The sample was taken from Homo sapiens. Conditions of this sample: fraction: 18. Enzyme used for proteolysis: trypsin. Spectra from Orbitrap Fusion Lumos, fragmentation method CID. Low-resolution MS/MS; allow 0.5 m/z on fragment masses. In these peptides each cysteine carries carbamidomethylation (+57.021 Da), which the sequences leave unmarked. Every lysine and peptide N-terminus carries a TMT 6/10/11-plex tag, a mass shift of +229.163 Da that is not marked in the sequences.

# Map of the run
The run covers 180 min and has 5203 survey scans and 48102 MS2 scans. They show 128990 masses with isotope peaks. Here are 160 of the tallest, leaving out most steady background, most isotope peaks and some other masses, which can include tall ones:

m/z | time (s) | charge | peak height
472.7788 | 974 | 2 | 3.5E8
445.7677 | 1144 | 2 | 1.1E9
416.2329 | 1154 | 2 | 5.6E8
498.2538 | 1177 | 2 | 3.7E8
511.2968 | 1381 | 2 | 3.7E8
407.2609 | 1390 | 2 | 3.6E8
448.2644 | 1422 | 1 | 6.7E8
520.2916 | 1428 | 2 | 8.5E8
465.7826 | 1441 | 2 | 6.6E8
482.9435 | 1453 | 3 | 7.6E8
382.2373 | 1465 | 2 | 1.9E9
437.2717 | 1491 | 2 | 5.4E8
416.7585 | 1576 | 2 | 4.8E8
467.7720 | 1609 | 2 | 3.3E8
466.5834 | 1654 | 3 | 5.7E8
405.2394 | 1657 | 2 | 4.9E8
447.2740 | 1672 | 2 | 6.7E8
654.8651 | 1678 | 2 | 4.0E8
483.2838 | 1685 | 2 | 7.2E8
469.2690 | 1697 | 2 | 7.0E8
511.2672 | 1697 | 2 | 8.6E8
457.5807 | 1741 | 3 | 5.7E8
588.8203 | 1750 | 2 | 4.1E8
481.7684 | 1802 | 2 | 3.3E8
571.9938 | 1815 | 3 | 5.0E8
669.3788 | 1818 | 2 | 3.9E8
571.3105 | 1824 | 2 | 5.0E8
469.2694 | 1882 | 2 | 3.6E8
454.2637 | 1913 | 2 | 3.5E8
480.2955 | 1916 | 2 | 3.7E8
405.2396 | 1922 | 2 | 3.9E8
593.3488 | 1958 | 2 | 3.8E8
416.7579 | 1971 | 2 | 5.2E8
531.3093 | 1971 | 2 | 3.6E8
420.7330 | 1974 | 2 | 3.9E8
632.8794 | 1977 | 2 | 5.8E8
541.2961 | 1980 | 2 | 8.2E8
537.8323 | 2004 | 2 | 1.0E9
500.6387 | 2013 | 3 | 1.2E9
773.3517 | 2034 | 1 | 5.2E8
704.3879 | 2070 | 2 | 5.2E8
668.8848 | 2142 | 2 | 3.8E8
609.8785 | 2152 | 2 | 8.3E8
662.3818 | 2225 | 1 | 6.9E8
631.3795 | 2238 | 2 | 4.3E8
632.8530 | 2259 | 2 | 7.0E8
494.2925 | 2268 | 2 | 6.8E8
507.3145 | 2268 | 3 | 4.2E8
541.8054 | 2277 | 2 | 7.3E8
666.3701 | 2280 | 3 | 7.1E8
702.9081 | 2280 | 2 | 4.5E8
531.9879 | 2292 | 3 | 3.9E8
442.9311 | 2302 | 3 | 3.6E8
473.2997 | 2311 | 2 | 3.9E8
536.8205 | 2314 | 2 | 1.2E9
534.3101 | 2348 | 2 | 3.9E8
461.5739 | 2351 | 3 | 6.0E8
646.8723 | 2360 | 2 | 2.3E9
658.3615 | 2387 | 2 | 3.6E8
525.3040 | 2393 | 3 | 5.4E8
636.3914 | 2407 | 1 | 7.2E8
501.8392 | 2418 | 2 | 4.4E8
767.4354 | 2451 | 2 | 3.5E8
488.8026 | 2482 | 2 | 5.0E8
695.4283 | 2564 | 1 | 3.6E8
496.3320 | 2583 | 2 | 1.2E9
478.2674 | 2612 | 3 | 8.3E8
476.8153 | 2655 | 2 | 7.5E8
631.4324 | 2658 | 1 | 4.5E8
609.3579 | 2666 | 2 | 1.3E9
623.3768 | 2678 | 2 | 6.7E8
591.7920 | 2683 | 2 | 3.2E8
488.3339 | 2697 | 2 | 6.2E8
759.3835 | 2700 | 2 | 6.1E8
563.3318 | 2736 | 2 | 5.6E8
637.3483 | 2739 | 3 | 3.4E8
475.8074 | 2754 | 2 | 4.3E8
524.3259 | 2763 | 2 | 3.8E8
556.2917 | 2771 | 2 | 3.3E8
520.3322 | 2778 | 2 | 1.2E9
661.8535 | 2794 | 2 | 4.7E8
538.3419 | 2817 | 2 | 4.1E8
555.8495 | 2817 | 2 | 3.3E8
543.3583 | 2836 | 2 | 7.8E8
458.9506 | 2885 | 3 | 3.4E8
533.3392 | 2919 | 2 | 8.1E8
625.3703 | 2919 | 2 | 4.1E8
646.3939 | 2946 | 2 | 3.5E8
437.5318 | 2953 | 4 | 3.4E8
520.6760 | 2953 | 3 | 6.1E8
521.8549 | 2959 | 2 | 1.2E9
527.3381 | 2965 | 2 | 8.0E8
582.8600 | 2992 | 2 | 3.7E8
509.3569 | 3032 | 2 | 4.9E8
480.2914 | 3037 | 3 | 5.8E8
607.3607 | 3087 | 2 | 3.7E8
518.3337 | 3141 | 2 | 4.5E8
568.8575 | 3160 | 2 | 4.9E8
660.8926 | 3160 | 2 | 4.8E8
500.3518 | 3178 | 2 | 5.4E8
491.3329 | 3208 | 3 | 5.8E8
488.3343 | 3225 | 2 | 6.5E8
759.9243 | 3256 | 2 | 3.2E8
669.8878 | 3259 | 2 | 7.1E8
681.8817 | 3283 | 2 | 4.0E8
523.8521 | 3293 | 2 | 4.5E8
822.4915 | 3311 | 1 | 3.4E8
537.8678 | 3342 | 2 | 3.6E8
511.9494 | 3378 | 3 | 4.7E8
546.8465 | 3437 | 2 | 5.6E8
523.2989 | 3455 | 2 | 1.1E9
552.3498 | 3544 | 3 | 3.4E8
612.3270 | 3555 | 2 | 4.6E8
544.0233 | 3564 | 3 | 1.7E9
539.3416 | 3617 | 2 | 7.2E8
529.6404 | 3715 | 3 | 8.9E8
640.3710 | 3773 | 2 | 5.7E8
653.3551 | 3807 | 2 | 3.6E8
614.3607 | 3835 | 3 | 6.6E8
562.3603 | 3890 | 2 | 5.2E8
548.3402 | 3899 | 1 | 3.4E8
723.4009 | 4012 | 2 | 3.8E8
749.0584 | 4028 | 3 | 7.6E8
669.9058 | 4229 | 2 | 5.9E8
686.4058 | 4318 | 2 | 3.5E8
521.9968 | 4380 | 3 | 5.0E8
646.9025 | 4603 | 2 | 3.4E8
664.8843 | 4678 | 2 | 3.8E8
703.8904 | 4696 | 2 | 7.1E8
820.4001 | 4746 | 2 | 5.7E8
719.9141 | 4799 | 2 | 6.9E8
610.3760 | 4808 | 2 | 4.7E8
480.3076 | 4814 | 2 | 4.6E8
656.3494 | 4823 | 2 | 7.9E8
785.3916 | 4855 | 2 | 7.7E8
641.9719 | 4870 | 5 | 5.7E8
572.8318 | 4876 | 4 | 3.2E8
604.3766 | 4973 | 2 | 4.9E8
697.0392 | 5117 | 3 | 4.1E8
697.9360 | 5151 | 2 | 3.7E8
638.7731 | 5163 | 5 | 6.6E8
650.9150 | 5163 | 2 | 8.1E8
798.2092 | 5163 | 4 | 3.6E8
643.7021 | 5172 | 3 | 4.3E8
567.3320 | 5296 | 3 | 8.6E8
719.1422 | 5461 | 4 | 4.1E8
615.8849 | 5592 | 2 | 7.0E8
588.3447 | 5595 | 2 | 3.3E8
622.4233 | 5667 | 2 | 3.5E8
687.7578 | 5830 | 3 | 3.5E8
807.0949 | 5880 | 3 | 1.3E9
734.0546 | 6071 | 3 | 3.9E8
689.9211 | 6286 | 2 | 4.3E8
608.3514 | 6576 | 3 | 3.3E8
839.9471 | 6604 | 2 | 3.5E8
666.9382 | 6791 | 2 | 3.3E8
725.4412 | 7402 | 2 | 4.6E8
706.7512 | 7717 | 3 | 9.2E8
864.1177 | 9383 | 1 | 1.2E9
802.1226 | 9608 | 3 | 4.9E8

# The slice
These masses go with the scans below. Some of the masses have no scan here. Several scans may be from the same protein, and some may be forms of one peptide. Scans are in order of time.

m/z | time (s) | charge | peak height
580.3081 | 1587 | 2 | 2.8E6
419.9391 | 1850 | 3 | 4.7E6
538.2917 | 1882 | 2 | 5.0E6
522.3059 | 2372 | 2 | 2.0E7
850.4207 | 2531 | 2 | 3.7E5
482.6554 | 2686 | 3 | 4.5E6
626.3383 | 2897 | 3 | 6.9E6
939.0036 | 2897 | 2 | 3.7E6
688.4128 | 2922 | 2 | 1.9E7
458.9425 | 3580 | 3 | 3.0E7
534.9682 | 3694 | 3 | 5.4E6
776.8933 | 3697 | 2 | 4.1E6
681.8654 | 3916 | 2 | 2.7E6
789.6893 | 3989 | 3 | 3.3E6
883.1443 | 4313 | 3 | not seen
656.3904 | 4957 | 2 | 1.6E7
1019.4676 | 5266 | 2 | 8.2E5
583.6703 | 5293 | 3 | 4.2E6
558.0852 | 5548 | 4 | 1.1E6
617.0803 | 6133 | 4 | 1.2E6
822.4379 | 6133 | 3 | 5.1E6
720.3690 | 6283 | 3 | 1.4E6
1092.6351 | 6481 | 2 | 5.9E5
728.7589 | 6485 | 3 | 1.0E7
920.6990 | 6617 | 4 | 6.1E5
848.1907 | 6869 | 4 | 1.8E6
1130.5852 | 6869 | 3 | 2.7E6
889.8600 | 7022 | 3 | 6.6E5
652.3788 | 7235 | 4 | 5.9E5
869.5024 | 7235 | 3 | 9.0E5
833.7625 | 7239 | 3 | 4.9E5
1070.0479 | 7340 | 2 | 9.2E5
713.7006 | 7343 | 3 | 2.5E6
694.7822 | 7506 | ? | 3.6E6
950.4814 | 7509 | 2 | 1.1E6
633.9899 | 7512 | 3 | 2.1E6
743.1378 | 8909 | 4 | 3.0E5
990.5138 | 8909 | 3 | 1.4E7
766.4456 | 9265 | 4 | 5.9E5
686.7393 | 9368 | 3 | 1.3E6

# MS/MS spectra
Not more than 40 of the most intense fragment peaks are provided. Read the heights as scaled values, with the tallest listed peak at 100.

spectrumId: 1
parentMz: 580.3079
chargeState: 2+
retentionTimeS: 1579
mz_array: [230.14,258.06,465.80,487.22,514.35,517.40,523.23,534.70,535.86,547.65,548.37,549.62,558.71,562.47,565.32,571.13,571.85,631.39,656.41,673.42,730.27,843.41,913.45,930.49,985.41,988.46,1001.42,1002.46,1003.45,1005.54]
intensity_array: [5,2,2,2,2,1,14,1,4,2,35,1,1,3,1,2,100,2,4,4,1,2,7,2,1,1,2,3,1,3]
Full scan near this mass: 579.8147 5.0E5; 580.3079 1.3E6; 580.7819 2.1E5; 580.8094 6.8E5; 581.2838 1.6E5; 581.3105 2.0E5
Matches: {"CPAQEVAR": "very likely"}
Peaks accounted for: 487.22 is b(2), 656.41 is y(6)-17, 673.42 is y(6)

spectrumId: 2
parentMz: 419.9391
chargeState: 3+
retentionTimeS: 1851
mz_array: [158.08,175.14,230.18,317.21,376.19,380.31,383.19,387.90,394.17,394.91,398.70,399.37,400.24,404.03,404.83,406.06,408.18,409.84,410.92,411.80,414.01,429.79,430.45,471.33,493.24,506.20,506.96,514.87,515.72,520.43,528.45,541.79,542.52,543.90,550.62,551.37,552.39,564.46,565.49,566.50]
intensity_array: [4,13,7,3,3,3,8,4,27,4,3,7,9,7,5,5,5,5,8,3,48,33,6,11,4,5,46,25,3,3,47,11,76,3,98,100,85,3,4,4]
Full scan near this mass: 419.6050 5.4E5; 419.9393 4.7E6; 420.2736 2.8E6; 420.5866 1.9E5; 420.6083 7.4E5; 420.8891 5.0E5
Matches: {"SLKAPGAR": "near certain"}
Peaks accounted for: 175.14 is y(1), 317.21 is b(1), 394.17 is b(3)^2+, 400.24 is y(4), 414.01 is prec-18^3+, 429.79 is b(4)^2+, 471.33 is y(5) or y(7)^2+, 506.96 is b(6)^2+, 542.52 is b(7)^2+

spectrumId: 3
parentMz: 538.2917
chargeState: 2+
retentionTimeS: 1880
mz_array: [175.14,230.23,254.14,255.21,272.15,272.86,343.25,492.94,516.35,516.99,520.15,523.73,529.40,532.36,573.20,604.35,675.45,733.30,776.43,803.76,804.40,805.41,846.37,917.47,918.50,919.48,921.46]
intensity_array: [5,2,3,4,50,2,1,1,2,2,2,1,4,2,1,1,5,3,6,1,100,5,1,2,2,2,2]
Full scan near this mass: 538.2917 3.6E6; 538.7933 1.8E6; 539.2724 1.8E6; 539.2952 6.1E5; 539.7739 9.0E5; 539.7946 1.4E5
Matches: {"LCTAEPR": "near certain"}
Peaks accounted for: 175.14 is y(1), 254.14 is y(2)-18, 255.21 is y(2)-17, 272.15 is y(2), 343.25 is b(1), 529.40 is prec-18^2+, 604.35 is b(3), 675.45 is b(4), 733.30 is y(6), 776.43 is a(5), 804.40 is b(5), 805.41 is b(5) 13C

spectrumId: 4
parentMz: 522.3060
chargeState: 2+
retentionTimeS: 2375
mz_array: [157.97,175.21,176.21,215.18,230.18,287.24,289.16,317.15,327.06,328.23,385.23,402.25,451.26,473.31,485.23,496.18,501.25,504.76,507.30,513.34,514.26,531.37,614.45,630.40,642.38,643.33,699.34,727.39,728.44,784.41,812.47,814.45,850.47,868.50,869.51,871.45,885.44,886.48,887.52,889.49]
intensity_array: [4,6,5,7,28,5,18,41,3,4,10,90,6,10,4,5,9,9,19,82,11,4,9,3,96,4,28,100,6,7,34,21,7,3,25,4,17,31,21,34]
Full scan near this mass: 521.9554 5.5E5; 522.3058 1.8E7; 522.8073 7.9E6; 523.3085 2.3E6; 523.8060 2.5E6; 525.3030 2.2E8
Matches: {"SPVEGLGR": "near certain"}
Peaks accounted for: 175.21 is y(1), 215.18 is y(2)-17, 289.16 is a(1), 317.15 is b(1), 328.23 is y(3)-17, 385.23 is y(4)-17, 402.25 is y(4), 485.23 is a(3), 531.37 is y(5), 630.40 is y(6), 642.38 is b(4), 643.33 is b(4) 13C, 699.34 is b(5), 727.39 is y(7), 728.44 is y(7) 13C, 784.41 is a(6), 812.47 is b(6), 869.51 is b(7)

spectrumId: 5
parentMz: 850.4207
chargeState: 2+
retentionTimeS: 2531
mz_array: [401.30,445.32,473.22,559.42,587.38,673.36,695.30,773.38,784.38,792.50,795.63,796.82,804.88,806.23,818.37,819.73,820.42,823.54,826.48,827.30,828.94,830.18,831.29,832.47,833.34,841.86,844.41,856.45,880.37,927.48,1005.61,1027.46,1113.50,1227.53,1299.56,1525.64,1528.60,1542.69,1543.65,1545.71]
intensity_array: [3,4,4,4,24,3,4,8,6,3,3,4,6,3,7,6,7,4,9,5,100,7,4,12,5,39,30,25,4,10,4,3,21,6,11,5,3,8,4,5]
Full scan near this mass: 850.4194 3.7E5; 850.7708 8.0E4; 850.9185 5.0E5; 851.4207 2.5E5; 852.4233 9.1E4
Matches: {"GWNPGDAPQTSQGR": "very likely"}
Peaks accounted for: 445.32 is a(2), 473.22 is b(2), 559.42 is a(3), 587.38 is b(3), 773.38 is y(7), 826.48 is y(8)-18, 841.86 is prec-18^2+, 844.41 is y(8), 856.45 is b(6), 927.48 is b(7), 1113.50 is y(11), 1227.53 is y(12), 1525.64 is b(13)

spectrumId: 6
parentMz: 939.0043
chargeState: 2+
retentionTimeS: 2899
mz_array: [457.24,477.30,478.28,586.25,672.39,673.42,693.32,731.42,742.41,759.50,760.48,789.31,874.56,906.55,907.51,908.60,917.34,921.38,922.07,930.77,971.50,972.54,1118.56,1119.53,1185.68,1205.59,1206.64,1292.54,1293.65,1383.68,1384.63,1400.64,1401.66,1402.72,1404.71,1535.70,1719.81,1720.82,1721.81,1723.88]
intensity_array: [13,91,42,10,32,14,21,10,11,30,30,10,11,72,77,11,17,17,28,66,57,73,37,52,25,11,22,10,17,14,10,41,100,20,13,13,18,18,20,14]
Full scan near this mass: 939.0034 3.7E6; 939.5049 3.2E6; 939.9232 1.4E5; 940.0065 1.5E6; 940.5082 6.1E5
Matches: {"LNQSSPDNVTDTK": "near certain"}
Peaks accounted for: 457.24 is b(2), 477.30 is y(2), 672.39 is b(4), 673.42 is b(4) 13C, 693.32 is y(4), 731.42 is a(5), 742.41 is b(5)-17, 759.50 is b(5), 906.55 is y(6), 971.50 is b(7), 1118.56 is y(8), 1205.59 is y(9), 1292.54 is y(10), 1383.68 is b(11)-17, 1384.63 is b(11)-17 13C, 1400.64 is b(11)

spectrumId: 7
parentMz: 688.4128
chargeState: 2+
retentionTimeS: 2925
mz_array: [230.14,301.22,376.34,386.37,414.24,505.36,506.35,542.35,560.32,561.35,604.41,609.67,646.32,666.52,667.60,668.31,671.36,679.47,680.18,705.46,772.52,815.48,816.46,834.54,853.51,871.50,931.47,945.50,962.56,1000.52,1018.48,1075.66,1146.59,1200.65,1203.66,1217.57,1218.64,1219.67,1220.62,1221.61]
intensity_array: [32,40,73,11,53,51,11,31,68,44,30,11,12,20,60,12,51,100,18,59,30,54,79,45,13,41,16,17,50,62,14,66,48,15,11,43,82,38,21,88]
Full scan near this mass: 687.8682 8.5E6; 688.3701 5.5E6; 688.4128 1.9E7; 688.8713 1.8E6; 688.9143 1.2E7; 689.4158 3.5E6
Matches: {"AIQETVEK": "near certain"}
Peaks accounted for: 301.22 is b(1), 376.34 is y(1), 386.37 is a(2), 414.24 is b(2), 505.36 is y(2), 506.35 is y(2) 13C, 542.35 is b(3), 604.41 is y(3), 671.36 is b(4), 679.47 is prec-18^2+, 680.18 is prec-17^2+, 705.46 is y(4), 772.52 is b(5), 834.54 is y(5), 853.51 is b(6)-18, 871.50 is b(6), 945.50 is y(6)-17, 962.56 is y(6), 1000.52 is b(7), 1075.66 is y(7)

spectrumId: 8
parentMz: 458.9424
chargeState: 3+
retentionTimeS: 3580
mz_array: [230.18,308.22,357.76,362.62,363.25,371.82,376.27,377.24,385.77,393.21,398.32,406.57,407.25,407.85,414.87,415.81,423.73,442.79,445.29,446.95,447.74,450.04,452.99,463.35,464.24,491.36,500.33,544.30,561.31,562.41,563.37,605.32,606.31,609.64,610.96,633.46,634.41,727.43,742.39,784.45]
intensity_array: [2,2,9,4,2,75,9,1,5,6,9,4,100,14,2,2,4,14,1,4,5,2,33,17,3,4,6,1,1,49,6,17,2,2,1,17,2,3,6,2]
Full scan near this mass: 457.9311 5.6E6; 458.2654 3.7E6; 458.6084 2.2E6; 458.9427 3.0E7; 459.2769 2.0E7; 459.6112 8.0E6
Matches: {"LFDHAVSK": "very likely"}
Peaks accounted for: 371.82 is b(4)^2+, 376.27 is y(1), 377.24 is y(1) 13C, 385.77 is y(5)^2+, 398.32 is b(5)-18^2+, 407.25 is b(5)^2+, 447.74 is b(6)-18^2+, 452.99 is prec-18^3+, 463.35 is y(2), 464.24 is y(2) 13C, 491.36 is b(7)-18^2+, 500.33 is b(7)^2+, 562.41 is y(3), 563.37 is y(3) 13C, 605.32 is b(3), 606.31 is b(3) 13C, 633.46 is y(4), 634.41 is y(4) 13C, 742.39 is b(4)

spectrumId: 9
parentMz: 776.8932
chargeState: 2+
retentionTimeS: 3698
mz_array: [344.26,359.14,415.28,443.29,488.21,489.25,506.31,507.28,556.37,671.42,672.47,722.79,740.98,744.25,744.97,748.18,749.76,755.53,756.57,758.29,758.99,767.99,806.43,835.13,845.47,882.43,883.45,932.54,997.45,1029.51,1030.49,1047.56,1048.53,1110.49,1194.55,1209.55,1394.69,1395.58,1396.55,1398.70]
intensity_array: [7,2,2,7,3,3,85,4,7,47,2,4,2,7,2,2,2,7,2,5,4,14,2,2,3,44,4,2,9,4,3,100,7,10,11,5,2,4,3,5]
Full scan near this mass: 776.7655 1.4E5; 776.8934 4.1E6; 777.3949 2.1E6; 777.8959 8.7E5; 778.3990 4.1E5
Matches: {"NVLDSSSDFPSR": "near certain"}
Peaks accounted for: 344.26 is b(1), 359.14 is y(3), 415.28 is a(2), 443.29 is b(2), 488.21 is y(4)-18, 489.25 is y(4)-17, 506.31 is y(4), 507.28 is y(4) 13C, 556.37 is b(3), 671.42 is b(4), 672.47 is b(4) 13C, 767.99 is prec-18^2+, 845.47 is b(6), 882.43 is y(8), 883.45 is y(8) 13C, 932.54 is b(7), 997.45 is y(9), 1029.51 is b(8)-18, 1047.56 is b(8), 1048.53 is b(8) 13C, 1110.49 is y(10), 1194.55 is b(9), 1209.55 is y(11)

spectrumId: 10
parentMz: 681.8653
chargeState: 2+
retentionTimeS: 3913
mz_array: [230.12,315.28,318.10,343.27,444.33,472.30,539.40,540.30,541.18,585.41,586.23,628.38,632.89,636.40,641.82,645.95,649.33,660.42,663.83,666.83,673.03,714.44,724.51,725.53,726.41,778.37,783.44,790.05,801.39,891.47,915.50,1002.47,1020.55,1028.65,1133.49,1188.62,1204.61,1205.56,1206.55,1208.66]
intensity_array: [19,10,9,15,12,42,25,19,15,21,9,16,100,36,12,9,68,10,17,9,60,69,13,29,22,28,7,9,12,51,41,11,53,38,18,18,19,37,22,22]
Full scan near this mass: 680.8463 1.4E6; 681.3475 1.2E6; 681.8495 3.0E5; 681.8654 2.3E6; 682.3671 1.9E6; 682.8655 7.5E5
Matches: {"LEIESNICR": "near certain"}
Peaks accounted for: 315.28 is a(1), 318.10 is y(2)-17, 343.27 is b(1), 444.33 is a(2), 472.30 is b(2), 585.41 is b(3), 586.23 is b(3) 13C, 649.33 is y(5), 673.03 is prec-18^2+, 714.44 is b(4), 778.37 is y(6), 783.44 is b(5)-18, 801.39 is b(5), 891.47 is y(7), 915.50 is b(6), 1002.47 is y(8)-18, 1020.55 is y(8), 1028.65 is b(7), 1188.62 is b(8)

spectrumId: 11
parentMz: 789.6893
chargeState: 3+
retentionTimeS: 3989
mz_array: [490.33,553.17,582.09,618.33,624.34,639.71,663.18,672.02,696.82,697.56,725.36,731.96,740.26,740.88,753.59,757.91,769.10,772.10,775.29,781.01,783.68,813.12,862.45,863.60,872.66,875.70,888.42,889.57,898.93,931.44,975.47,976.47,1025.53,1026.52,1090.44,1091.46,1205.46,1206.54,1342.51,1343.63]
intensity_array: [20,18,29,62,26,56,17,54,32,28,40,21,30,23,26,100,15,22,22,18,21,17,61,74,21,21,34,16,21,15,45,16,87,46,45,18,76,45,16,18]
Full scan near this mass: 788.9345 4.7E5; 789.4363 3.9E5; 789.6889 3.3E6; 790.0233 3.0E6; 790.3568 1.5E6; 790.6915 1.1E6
Matches: {"MEQPFYHDDSYTATGYGR": "near certain"}
Peaks accounted for: 490.33 is b(2), 553.17 is y(5), 582.09 is b(7)^2+, 618.33 is b(3), 624.34 is y(6), 672.02 is y(12)^2+, 696.82 is b(9)^2+, 725.36 is y(7), 740.26 is b(10)^2+, 753.59 is y(13)^2+, 783.68 is prec-18^3+, 862.45 is b(5), 863.60 is b(12)-18^2+, 872.66 is b(12)^2+, 875.70 is y(15)^2+, 888.42 is y(8), 889.57 is y(8) 13C, 898.93 is b(13)-18^2+, 975.47 is y(9), 976.47 is y(9) 13C, 1025.53 is b(6), 1026.52 is b(6) 13C, 1090.44 is y(10), 1091.46 is y(10) 13C, 1205.46 is y(11), 1206.54 is y(11) 13C, 1342.51 is y(12)

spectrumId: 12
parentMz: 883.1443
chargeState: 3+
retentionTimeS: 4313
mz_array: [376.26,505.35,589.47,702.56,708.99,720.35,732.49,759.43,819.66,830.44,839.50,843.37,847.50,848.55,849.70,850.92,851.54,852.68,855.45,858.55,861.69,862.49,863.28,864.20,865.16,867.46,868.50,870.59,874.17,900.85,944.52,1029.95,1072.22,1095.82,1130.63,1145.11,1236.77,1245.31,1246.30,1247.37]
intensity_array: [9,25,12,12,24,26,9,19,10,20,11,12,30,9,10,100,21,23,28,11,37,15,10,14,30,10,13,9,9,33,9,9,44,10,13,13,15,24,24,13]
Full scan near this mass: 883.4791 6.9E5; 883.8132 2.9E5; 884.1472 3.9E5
Matches: {"EVMLQNGETPKDLNDEK": "near certain"}
Peaks accounted for: 376.26 is y(1), 505.35 is y(2), 589.47 is b(3), 702.56 is b(4), 708.99 is y(8)^2+, 759.43 is y(9)^2+, 830.44 is b(5) or y(5)-17, 843.37 is b(11)^2+ or y(11)-18^2+, 847.50 is y(5), 848.55 is y(5) 13C, 852.68 is y(11)^2+, 900.85 is b(12)^2+, 944.52 is b(6), 1029.95 is y(14)^2+, 1072.22 is b(15)^2+, 1095.82 is y(15)^2+, 1130.63 is b(8), 1145.11 is y(16)^2+

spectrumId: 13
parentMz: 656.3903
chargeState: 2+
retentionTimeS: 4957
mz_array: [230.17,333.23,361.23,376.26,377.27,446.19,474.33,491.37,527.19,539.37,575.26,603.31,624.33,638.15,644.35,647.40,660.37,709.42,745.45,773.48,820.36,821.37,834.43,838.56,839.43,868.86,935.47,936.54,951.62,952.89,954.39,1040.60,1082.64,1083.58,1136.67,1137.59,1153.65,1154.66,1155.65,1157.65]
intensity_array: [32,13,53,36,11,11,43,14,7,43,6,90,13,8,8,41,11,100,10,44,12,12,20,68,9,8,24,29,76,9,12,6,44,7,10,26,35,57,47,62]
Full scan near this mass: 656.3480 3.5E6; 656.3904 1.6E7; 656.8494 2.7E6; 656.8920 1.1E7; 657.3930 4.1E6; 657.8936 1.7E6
Matches: {"MIEGLYK": "near certain"}
Peaks accounted for: 333.23 is a(1), 361.23 is b(1), 376.26 is y(1), 377.27 is y(1) 13C, 446.19 is a(2), 474.33 is b(2), 539.37 is y(2), 575.26 is a(3), 603.31 is b(3), 647.40 is prec-18^2+, 660.37 is b(4), 709.42 is y(4), 745.45 is a(5), 773.48 is b(5), 838.56 is y(5), 839.43 is y(5) 13C, 936.54 is b(6), 951.62 is y(6)

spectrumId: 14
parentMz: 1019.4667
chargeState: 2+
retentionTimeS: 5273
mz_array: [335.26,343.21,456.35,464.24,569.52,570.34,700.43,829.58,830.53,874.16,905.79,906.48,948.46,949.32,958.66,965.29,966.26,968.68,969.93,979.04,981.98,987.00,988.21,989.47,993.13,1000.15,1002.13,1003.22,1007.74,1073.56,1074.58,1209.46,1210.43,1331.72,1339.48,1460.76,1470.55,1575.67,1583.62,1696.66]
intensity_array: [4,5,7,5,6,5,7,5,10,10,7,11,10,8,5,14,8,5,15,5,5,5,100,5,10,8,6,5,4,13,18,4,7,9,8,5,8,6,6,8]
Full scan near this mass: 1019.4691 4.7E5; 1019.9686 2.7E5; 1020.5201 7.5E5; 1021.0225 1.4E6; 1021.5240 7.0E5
Matches: {"LLLMEEDQEEDECR": "near certain"}
Peaks accounted for: 335.26 is y(2), 343.21 is b(1), 456.35 is b(2), 464.24 is y(3), 569.52 is b(3), 700.43 is b(4), 829.58 is b(5), 948.46 is y(7)-17, 958.66 is b(6), 965.29 is y(7), 966.26 is y(7) 13C, 1073.56 is b(7), 1209.46 is y(9)

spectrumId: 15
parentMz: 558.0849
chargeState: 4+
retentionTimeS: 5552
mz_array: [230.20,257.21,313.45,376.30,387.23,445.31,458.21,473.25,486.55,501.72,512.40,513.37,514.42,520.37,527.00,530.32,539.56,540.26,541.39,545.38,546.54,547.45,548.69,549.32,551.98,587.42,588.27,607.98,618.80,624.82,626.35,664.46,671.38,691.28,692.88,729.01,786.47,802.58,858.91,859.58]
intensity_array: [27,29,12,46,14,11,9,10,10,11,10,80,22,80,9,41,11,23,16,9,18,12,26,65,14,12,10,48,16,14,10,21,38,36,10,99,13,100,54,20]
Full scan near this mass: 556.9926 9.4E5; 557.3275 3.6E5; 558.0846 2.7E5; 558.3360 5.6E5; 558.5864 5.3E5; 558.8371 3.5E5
Matches: {"LVNN(+0.98)GEKLEFLHK": "very likely", "LVN(+0.98)NGEKLEFLHK": "long shot"}
Too few site-determining ions to place the modification firmly.
Peaks accounted for, taking the likeliest candidate: 257.21 is y(2)^2+, 376.30 is y(1), 387.23 is y(4)^2+, 513.37 is y(2), 514.42 is y(2) 13C, 520.37 is y(9)^3+, 607.98 is b(7)^2+, 626.35 is y(3), 664.46 is b(8)^2+, 671.38 is b(4), 729.01 is b(9)^2+, 802.58 is b(10)^2+, 858.91 is b(11)^2+

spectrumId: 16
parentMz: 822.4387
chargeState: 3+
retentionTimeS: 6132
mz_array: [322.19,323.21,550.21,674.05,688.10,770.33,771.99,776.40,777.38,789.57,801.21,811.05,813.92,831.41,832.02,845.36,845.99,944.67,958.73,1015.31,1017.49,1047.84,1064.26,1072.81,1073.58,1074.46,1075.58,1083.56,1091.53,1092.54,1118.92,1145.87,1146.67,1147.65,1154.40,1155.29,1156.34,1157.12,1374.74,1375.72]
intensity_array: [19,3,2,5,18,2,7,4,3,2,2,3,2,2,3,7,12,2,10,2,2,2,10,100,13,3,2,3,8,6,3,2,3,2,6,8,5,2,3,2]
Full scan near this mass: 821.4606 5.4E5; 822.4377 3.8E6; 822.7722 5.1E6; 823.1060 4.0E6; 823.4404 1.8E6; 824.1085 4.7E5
Matches: {"AASLGCNNKPAFPELDFR": "near certain"}
Peaks accounted for: 322.19 is y(2), 688.10 is b(9)^2+, 771.99 is b(11)^2+, 776.40 is y(6), 845.36 is b(12)^2+, 958.73 is b(14)^2+, 1017.49 is b(8), 1047.84 is y(16)^2+, 1072.81 is b(16)^2+, 1091.53 is y(9), 1092.54 is y(9) 13C, 1374.74 is b(9), 1375.72 is b(9) 13C

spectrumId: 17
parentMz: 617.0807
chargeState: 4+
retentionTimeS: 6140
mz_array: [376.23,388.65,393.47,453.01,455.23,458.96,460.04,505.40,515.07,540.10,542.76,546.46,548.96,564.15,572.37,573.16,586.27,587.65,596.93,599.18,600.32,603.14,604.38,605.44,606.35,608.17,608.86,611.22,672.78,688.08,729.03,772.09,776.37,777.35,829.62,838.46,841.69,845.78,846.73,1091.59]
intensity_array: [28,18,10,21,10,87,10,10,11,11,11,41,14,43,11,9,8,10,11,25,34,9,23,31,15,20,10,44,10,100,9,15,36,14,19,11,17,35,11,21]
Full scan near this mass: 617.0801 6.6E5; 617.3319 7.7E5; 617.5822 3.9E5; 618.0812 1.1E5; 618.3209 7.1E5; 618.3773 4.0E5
The same neutral mass as scan 16, in a different charge state and at about the same time. Recurring here: that scan's b(9)^2+, b(11)^2+, b(12)^2+, y(6) and y(9).
Matches: {"AASLGCNNKPAFPELDFR": "very likely"}
Peaks accounted for: 388.65 is y(6)^2+, 546.46 is y(9)^2+, 572.37 is b(4), 688.08 is b(9)^2+, 772.09 is b(11)^2+, 776.37 is y(6), 777.35 is y(6) 13C, 845.78 is b(12)^2+, 1091.59 is y(9)

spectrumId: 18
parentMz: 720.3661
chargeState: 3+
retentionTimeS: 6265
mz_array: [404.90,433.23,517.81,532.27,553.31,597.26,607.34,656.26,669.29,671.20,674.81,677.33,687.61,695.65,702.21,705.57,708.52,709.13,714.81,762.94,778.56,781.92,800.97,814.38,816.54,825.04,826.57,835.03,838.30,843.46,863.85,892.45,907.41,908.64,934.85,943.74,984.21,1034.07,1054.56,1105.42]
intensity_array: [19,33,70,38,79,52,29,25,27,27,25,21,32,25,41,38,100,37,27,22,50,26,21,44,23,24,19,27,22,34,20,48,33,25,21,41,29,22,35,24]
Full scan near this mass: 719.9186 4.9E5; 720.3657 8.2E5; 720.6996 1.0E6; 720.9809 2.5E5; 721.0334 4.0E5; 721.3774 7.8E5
Matches: {"YGM(+15.99)PPQDAFTTQW(+3.99)LVR": "long shot"}
Peaks accounted for: 553.31 is b(8)^2+, 597.26 is b(3), 677.33 is b(10)^2+, 705.57 is y(5), 781.92 is y(13)^2+, 907.41 is y(7), 943.74 is b(14)^2+, 984.21 is b(15)-18^2+, 1054.56 is y(8), 1105.42 is b(8)

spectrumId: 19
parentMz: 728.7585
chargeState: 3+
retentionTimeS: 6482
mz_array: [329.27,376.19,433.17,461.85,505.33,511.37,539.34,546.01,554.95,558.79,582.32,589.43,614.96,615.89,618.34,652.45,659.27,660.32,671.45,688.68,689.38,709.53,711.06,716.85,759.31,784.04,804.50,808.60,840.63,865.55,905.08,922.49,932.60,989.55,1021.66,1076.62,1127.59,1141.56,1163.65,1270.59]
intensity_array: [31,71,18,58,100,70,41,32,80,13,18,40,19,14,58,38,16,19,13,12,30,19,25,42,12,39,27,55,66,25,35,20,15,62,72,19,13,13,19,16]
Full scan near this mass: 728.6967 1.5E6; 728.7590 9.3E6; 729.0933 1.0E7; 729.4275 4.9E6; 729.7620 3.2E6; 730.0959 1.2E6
Matches: {"VPIIGVGGVSSGQDALEK": "near certain"}
Peaks accounted for: 329.27 is b(1), 376.19 is y(1), 505.33 is y(2), 511.37 is a(3) or b(9)^2+, 539.34 is b(3), 546.01 is b(10)-18^2+, 554.95 is b(10)^2+, 582.32 is y(9)^2+, 589.43 is b(11)-18^2+, 618.34 is y(3), 652.45 is b(4), 660.32 is y(11)^2+, 671.45 is y(4)-18, 688.68 is y(12)^2+, 709.53 is b(5), 784.04 is b(15)^2+, 804.50 is y(5), 808.60 is b(6), 840.63 is b(16)^2+, 865.55 is b(7), 905.08 is b(17)^2+, 922.49 is b(8), 932.60 is y(6), 989.55 is y(7), 1021.66 is b(9), 1076.62 is y(8), 1163.65 is y(9)

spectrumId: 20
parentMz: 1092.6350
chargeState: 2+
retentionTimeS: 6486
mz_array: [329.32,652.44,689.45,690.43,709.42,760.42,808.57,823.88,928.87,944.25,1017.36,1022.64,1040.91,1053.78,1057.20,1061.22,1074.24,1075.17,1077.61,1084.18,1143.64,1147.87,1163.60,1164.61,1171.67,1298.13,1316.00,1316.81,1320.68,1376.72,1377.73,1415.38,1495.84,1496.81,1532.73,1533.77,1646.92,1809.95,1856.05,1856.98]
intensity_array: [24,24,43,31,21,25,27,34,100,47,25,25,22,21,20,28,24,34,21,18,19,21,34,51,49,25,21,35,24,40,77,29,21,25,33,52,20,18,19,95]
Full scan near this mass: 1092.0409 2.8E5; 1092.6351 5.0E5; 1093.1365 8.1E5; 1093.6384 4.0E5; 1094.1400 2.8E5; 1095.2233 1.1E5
The same neutral mass as scan 19, at another charge and at about the same time. The peaks in common include that scan's b(1), b(4), b(5), b(6) and y(9).
Matches: {"VPIIGVGGVSSGQDALEK": "very likely"}
Peaks accounted for: 329.32 is b(1), 652.44 is b(4), 689.45 is y(4), 709.42 is b(5), 808.57 is b(6), 823.88 is y(15)^2+, 928.87 is y(17)^2+, 1163.60 is y(9), 1376.72 is y(12), 1495.84 is b(14), 1532.73 is y(14), 1856.05 is y(17)

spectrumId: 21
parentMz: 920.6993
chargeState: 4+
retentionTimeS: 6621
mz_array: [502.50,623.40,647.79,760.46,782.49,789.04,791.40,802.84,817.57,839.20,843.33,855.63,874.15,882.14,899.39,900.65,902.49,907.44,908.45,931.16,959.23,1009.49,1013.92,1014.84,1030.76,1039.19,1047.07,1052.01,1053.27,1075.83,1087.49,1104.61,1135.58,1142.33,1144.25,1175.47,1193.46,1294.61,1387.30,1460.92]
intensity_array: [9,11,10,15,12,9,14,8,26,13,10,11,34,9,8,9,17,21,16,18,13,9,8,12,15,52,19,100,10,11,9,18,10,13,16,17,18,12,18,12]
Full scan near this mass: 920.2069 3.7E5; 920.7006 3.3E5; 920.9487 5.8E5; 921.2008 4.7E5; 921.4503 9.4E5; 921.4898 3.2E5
Matches: {"CMTRPEPGISCDLIGCPLVCGAVFHSCK": "very likely"}
Peaks accounted for: 623.40 is y(3), 647.79 is y(9)^2+, 760.46 is y(4), 817.57 is b(12)^2+, 874.15 is b(13)^2+, 907.44 is y(5), 959.23 is b(15)^2+, 1039.19 is b(16)^2+, 1087.49 is b(17)^2+, 1144.25 is b(18)^2+, 1193.46 is b(19)^2+, 1294.61 is y(9), 1387.30 is b(23)^2+, 1460.92 is b(24)^2+

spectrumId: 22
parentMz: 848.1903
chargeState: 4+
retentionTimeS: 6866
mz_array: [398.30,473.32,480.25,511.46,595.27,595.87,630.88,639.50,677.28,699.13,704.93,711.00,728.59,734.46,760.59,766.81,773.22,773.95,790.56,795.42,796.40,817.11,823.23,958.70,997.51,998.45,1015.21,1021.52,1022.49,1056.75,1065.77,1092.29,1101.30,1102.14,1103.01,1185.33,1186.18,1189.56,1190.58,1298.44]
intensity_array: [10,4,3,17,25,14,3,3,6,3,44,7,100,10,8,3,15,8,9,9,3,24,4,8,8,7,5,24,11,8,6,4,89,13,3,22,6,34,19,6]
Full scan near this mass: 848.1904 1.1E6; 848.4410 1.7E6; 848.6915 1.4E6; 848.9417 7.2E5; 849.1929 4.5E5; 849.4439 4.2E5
Matches: {"RETLFTLDDQALGPELTAPAPEPPAEEPR": "very likely"}
Peaks accounted for: 398.30 is y(7)^2+, 511.46 is y(9)^2+, 595.27 is y(11)^2+, 630.88 is y(12)^2+, 760.59 is b(11)^2+, 795.42 is y(7), 796.40 is y(7) 13C, 817.11 is b(12)^2+, 958.70 is b(15)^2+, 1015.21 is b(16)^2+, 1021.52 is y(9), 1022.49 is y(9) 13C, 1056.75 is b(17)-18^2+, 1065.77 is b(17)^2+, 1101.30 is b(18)^2+, 1185.33 is b(20)^2+, 1189.56 is y(11), 1190.58 is y(11) 13C, 1298.44 is b(22)^2+

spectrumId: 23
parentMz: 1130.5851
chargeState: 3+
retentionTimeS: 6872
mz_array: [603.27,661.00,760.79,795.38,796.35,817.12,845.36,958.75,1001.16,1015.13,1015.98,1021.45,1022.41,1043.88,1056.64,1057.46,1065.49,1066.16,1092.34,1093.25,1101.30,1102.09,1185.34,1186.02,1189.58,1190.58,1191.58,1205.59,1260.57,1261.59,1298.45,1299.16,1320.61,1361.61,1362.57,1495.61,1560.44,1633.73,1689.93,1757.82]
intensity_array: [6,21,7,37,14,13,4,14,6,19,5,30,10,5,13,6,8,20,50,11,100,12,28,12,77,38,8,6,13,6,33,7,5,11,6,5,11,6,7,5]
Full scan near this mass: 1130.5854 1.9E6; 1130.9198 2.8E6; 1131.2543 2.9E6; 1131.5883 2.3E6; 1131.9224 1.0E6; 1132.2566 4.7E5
Same neutral mass as scan 22, at another charge and at about the same time. The peaks in common include that scan's b(16)^2+, b(17)^2+, b(18)^2+, b(20)^2+, b(22)^2+, y(7), y(9) and y(11).
Matches: {"RETLFTLDDQALGPELTAPAPEPPAEEPR": "very likely"}
Peaks accounted for: 603.27 is b(8)^2+, 661.00 is b(9)^2+, 795.38 is y(7), 796.35 is y(7) 13C, 817.12 is b(12)^2+, 845.36 is b(13)^2+, 958.75 is b(15)^2+, 1015.13 is b(16)^2+, 1021.45 is y(9), 1022.41 is y(9) 13C, 1056.64 is b(17)-18^2+, 1065.49 is b(17)^2+, 1101.30 is b(18)^2+, 1185.34 is b(20)^2+, 1189.58 is y(11), 1190.58 is y(11) 13C, 1205.59 is b(8), 1260.57 is y(12), 1261.59 is y(12) 13C, 1298.45 is b(22)^2+, 1320.61 is b(9), 1361.61 is y(13), 1362.57 is y(13) 13C, 1689.93 is b(13), 1757.82 is y(17)

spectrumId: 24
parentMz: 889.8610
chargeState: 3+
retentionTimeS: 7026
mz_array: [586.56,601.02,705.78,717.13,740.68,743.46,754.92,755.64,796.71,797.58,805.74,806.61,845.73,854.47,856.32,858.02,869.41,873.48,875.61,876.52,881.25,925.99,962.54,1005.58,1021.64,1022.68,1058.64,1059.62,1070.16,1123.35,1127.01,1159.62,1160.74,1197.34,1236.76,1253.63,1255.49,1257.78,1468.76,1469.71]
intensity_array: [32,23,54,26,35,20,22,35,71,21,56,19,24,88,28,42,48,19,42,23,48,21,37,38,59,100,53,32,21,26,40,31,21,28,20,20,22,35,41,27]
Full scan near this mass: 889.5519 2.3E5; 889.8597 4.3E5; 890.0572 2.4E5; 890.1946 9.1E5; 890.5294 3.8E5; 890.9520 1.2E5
Matches: {"GELESPKPLVTPGSTLTLLTR": "near certain"}
Peaks accounted for: 705.78 is b(9)^2+, 754.92 is b(10)^2+, 805.74 is b(11)^2+, 854.47 is b(12)^2+, 873.48 is b(13)-18^2+, 925.99 is b(14)^2+, 962.54 is y(16)^2+, 1005.58 is y(17)^2+, 1058.64 is y(10), 1059.62 is y(10) 13C, 1070.16 is y(18)^2+, 1127.01 is y(19)^2+, 1159.62 is y(11), 1160.74 is y(11) 13C, 1468.76 is y(14), 1469.71 is y(14) 13C

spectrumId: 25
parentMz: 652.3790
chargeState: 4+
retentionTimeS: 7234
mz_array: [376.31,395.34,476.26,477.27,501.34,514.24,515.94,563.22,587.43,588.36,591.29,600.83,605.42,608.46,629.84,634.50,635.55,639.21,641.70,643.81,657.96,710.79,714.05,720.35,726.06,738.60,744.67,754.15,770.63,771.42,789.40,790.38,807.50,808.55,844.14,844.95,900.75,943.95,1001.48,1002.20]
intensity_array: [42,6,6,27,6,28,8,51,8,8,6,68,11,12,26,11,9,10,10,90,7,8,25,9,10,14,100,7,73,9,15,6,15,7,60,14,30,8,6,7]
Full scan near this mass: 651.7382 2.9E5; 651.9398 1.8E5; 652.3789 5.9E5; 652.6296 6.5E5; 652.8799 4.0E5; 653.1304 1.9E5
Matches: {"RQATTIIADNIIFLSDQTK": "near certain"}
Peaks accounted for: 376.31 is y(1), 477.27 is y(2), 514.24 is b(2), 587.43 is y(3)-18, 588.36 is y(3)-17, 600.83 is b(9)^2+, 605.42 is y(3), 714.05 is b(11)^2+, 720.35 is y(4), 770.63 is b(12)^2+, 807.50 is y(5), 808.55 is y(5) 13C, 844.14 is b(13)^2+, 900.75 is b(14)^2+ or b(6), 943.95 is b(15)^2+, 1001.48 is b(16)^2+

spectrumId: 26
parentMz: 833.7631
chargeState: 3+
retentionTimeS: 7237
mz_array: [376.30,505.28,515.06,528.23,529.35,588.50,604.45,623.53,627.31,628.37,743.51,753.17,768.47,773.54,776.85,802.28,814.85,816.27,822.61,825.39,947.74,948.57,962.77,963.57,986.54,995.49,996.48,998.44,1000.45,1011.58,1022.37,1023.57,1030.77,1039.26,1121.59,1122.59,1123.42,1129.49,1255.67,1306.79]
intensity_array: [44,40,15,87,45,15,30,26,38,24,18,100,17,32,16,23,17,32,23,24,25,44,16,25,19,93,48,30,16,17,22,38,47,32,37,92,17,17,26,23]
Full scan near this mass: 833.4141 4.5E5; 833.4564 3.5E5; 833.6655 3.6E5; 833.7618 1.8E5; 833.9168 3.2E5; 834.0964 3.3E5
Matches: {"MQDDYIPYPSIDEVVEK": "very likely"}
Peaks accounted for: 376.30 is y(1), 505.28 is y(2), 604.45 is y(3), 753.17 is y(11)^2+, 776.85 is b(11)^2+, 825.39 is b(12)-18^2+, 948.57 is y(14)^2+ or b(14)^2+, 995.49 is b(6), 996.48 is b(6) 13C, 998.44 is b(15)^2+, 1255.67 is b(8)

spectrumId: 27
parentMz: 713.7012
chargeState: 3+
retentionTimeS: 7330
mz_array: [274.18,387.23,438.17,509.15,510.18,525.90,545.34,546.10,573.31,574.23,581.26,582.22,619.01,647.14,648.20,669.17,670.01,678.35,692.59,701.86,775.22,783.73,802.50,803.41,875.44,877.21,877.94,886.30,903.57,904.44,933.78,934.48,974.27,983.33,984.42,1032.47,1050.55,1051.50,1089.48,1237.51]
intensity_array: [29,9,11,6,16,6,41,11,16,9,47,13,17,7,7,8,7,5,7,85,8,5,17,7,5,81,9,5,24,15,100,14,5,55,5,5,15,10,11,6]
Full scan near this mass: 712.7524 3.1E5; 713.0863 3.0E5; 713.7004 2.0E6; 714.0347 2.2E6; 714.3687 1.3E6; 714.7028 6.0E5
Matches: {"YGMPPQDAFTTQWLVR": "near certain"}
Peaks accounted for: 274.18 is y(2), 387.23 is y(3), 525.90 is y(8)^2+, 545.34 is b(8)^2+, 573.31 is y(4), 581.26 is b(3), 582.22 is b(3) 13C, 619.01 is y(10)^2+ or b(9)^2+, 669.17 is b(10)^2+, 678.35 is b(4), 783.73 is b(12)^2+, 802.50 is y(6), 803.41 is y(6) 13C, 875.44 is a(6), 877.21 is b(13)^2+, 903.57 is y(7), 904.44 is y(7) 13C, 933.78 is b(14)^2+, 983.33 is b(15)^2+, 1032.47 is y(8)-18, 1050.55 is y(8), 1051.50 is y(8) 13C, 1089.48 is b(8)

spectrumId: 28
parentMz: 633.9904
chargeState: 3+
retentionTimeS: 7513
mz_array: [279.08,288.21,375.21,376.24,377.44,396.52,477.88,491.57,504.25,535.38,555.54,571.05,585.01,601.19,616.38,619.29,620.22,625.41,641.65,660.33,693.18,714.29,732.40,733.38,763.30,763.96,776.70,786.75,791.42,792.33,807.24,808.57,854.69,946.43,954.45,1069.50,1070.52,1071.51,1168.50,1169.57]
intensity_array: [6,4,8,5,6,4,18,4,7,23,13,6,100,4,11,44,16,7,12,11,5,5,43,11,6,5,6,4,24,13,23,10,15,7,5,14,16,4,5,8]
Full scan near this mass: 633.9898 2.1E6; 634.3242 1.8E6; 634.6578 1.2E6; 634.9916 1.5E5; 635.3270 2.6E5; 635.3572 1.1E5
Matches: {"TSELMYDVLDESLR": "near certain"}
Peaks accounted for: 288.21 is y(2), 375.21 is y(3), 477.88 is b(6)^2+, 504.25 is y(4), 535.38 is b(7)^2+, 555.54 is y(9)^2+, 585.01 is b(8)^2+, 601.19 is y(5)-18, 619.29 is y(5), 620.22 is y(5) 13C, 641.65 is b(9)^2+, 660.33 is b(4), 714.29 is y(6)-18, 732.40 is y(6), 733.38 is y(6) 13C, 791.42 is b(5), 792.33 is b(5) 13C, 807.24 is b(12)^2+, 854.69 is b(13)-18^2+, 946.43 is y(8), 954.45 is b(6), 1069.50 is b(7), 1168.50 is b(8)

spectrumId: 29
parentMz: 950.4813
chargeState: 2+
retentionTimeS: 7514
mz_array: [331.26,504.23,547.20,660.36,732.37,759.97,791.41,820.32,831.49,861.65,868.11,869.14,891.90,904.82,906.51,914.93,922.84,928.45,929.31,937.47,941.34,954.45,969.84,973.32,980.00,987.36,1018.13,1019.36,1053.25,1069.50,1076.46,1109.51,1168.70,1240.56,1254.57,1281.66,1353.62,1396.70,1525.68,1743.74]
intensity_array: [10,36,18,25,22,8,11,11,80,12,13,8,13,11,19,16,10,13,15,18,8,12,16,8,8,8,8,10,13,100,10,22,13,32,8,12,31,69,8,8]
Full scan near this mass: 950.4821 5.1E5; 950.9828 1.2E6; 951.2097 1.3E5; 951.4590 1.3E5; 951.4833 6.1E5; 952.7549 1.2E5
Same neutral mass as scan 28, in a different charge state and at about the same time. The peaks in common include that scan's b(4), b(5), b(6), b(7), b(8), y(4) and y(6).
Matches: {"TSELMYDVLDESLR": "near certain"}
Peaks accounted for: 331.26 is b(1), 504.23 is y(4), 547.20 is b(3), 660.36 is b(4), 732.37 is y(6), 791.41 is b(5), 831.49 is y(7), 928.45 is y(8)-18, 937.47 is b(6)-17, 941.34 is prec-18^2+, 954.45 is b(6), 1069.50 is b(7), 1109.51 is y(9), 1168.70 is b(8), 1240.56 is y(10), 1281.66 is b(9), 1353.62 is y(11), 1396.70 is b(10), 1525.68 is b(11)

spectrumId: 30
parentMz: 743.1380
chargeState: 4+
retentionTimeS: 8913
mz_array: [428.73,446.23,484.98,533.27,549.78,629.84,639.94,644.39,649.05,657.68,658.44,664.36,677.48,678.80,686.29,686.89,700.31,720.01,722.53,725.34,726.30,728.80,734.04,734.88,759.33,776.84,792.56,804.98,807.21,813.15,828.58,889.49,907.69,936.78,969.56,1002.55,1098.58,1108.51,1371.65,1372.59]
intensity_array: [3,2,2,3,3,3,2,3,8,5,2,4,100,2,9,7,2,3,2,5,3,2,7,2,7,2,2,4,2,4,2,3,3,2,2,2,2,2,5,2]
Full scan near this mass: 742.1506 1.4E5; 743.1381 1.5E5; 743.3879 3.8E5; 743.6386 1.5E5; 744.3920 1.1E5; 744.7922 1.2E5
Matches: {"DGLEDPLEDTGLVQQQLDQLSTIGR": "very likely"}
Peaks accounted for: 446.23 is y(4), 533.27 is y(5), 629.84 is y(11)^2+, 644.39 is b(4), 677.48 is b(11)-18^2+, 686.29 is b(11)^2+, 734.04 is b(12)-18^2+, 759.33 is b(5), 792.56 is b(13)^2+, 889.49 is y(8), 969.56 is b(7), 1002.55 is y(9), 1098.58 is b(8), 1371.65 is b(11), 1372.59 is b(11) 13C

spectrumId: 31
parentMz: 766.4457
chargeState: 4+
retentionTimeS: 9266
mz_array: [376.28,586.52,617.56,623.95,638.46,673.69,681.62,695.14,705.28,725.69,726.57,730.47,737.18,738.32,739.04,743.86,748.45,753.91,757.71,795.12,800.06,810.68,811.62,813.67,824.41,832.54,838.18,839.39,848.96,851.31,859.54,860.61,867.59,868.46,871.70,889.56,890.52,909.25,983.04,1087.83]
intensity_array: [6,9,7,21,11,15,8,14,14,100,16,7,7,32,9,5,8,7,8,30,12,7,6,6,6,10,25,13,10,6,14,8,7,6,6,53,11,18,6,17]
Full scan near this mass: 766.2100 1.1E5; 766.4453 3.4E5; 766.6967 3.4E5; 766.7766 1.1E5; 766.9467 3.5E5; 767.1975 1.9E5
Matches: {"LVSAGFQTAEELLEVKPSELSK": "very likely"}
Peaks accounted for: 376.28 is y(1), 623.95 is y(7)^2+, 705.28 is y(4) or y(15)-18^3+, 738.32 is b(12)^2+, 753.91 is y(16)^3+, 795.12 is b(13)^2+, 851.31 is y(11)^2+, 859.54 is b(14)^2+, 889.56 is y(6), 890.52 is y(6) 13C, 909.25 is b(15)^2+, 1087.83 is b(16)^2+

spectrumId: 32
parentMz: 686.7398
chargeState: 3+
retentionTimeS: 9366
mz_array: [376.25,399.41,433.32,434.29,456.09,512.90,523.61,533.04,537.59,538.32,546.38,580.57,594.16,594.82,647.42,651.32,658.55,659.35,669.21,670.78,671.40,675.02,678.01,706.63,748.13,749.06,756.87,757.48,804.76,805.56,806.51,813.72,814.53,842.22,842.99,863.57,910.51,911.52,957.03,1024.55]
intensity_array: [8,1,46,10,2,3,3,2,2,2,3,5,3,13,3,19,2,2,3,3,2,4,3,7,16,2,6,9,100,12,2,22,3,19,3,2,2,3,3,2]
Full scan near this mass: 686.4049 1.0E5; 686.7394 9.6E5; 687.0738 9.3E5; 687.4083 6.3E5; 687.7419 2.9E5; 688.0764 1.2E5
Matches: {"YNFPLVTLYATLGK": "very likely"}
Peaks accounted for: 376.25 is y(1), 433.32 is y(2), 434.29 is y(2) 13C, 546.38 is y(3), 580.57 is b(8)-18^2+, 647.42 is y(4), 670.78 is b(9)^2+, 706.63 is b(10)^2+, 748.13 is b(11)-18^2+, 756.87 is b(11)^2+, 804.76 is b(12)-18^2+, 813.72 is b(12)^2+, 842.22 is b(13)^2+

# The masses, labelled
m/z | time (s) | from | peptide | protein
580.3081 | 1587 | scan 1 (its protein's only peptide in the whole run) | CPAQEVAR | IL6R (rests on one peptide)
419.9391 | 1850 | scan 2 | SLKAPGAR | JUNB
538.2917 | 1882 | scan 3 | LCTAEPR | TTC12
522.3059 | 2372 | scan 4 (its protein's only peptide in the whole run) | SPVEGLGR | TSSC4 (rests on one peptide)
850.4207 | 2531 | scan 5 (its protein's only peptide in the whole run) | GWNPGDAPQTSQGR | ZNF276 (rests on one peptide)
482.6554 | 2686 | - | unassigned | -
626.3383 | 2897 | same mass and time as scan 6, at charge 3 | LNQSSPDNVTDTK | CAMSAP2 (or a close relative)
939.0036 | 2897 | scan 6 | LNQSSPDNVTDTK | CAMSAP2 (or a close relative)
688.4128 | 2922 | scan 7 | AIQETVEK | COG8
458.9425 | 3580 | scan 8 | LFDHAVSK | ACSL4
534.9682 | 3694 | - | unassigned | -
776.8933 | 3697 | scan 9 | NVLDSSSDFPSR | CAMSAP2
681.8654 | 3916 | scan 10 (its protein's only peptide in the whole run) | LEIESNICR | AKAP10 (rests on one peptide)
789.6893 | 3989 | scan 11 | MEQPFYHDDSYTATGYGR | JUNB
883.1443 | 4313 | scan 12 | EVMLQNGETPKDLNDEK | CHD4
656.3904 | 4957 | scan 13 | MIEGLYK | CAMSAP2 (or a close relative)
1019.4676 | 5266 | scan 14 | LLLMEEDQEEDECR | TTC12
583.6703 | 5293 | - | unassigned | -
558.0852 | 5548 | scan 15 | LVNN(+0.98)GEKLEFLHK (site uncertain) | SF3B3
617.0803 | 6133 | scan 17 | AASLGCNNKPAFPELDFR | MB21D2
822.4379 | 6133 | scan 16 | AASLGCNNKPAFPELDFR | MB21D2
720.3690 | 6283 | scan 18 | YGM(+15.99)PPQDAFTTQW(+3.99)LVR (only a guess) | CHD4, if the peptide is right
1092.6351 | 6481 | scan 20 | VPIIGVGGVSSGQDALEK | DHODH
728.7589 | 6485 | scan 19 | VPIIGVGGVSSGQDALEK | DHODH
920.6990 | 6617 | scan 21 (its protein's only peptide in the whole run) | CMTRPEPGISCDLIGCPLVCGAVFHSCK | FBXO30 (rests on one peptide)
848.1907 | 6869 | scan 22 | RETLFTLDDQALGPELTAPAPEPPAEEPR | COG8
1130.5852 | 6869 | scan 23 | RETLFTLDDQALGPELTAPAPEPPAEEPR | COG8
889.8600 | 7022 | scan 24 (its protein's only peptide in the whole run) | GELESPKPLVTPGSTLTLLTR | TGIF2 (rests on one peptide)
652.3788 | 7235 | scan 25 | RQATTIIADNIIFLSDQTK | SSBP1
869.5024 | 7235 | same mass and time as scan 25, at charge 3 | RQATTIIADNIIFLSDQTK | SSBP1
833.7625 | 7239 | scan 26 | MQDDYIPYPSIDEVVEK | RAP1GAP2
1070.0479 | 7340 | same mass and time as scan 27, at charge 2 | YGMPPQDAFTTQWLVR | CHD4
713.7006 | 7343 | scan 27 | YGMPPQDAFTTQWLVR | CHD4
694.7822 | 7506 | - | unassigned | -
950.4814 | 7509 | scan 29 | TSELMYDVLDESLR | AP4E1
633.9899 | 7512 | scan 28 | TSELMYDVLDESLR | AP4E1
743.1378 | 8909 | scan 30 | DGLEDPLEDTGLVQQQLDQLSTIGR | XPO7
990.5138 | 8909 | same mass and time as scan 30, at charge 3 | DGLEDPLEDTGLVQQQLDQLSTIGR | XPO7
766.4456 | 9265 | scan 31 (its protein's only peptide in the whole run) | LVSAGFQTAEELLEVKPSELSK | RAD51C (rests on one peptide)
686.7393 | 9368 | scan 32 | YNFPLVTLYATLGK | ACSL4

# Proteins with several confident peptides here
- Scans 2 and 11: 2 peptides of Transcription factor JunB (JUNB, P17275). These scans cover residues 5-22 and 49-56 of its 347 residues.
- Scans 3 and 14: 2 peptides of Tetratricopeptide repeat protein 12 (TTC12, Q9H892). These scans cover residues 45-58 and 675-681 of its 705 residues.
- Scans 6, 9 and 13: 3 peptides of Isoform 2 of Calmodulin-regulated spectrin-associated protein 2 (CAMSAP2, Q08AD1-2). These scans cover residues 359-370, 568-580 and 1410-1416 of its 1462 residues. 2 of the peptides could also come from a close relative.
- Scans 7, 22 and 23: 2 peptides of Conserved oligomeric Golgi complex subunit 8 (COG8, Q96MW5). These scans cover residues 382-389 and 559-587 of its 612 residues.
- Scans 8 and 32: 2 peptides of Long-chain-fatty-acid--CoA ligase 4 (ACSL4, O60488). These scans cover residues 82-89 and 173-186 of its 711 residues.
- Scans 12 and 27: 2 peptides of Chromodomain-helicase-DNA-binding protein 4 (CHD4, Q14839). These scans cover residues 1431-1446 and 1671-1687 of its 1912 residues. Scan 18 may belong here too.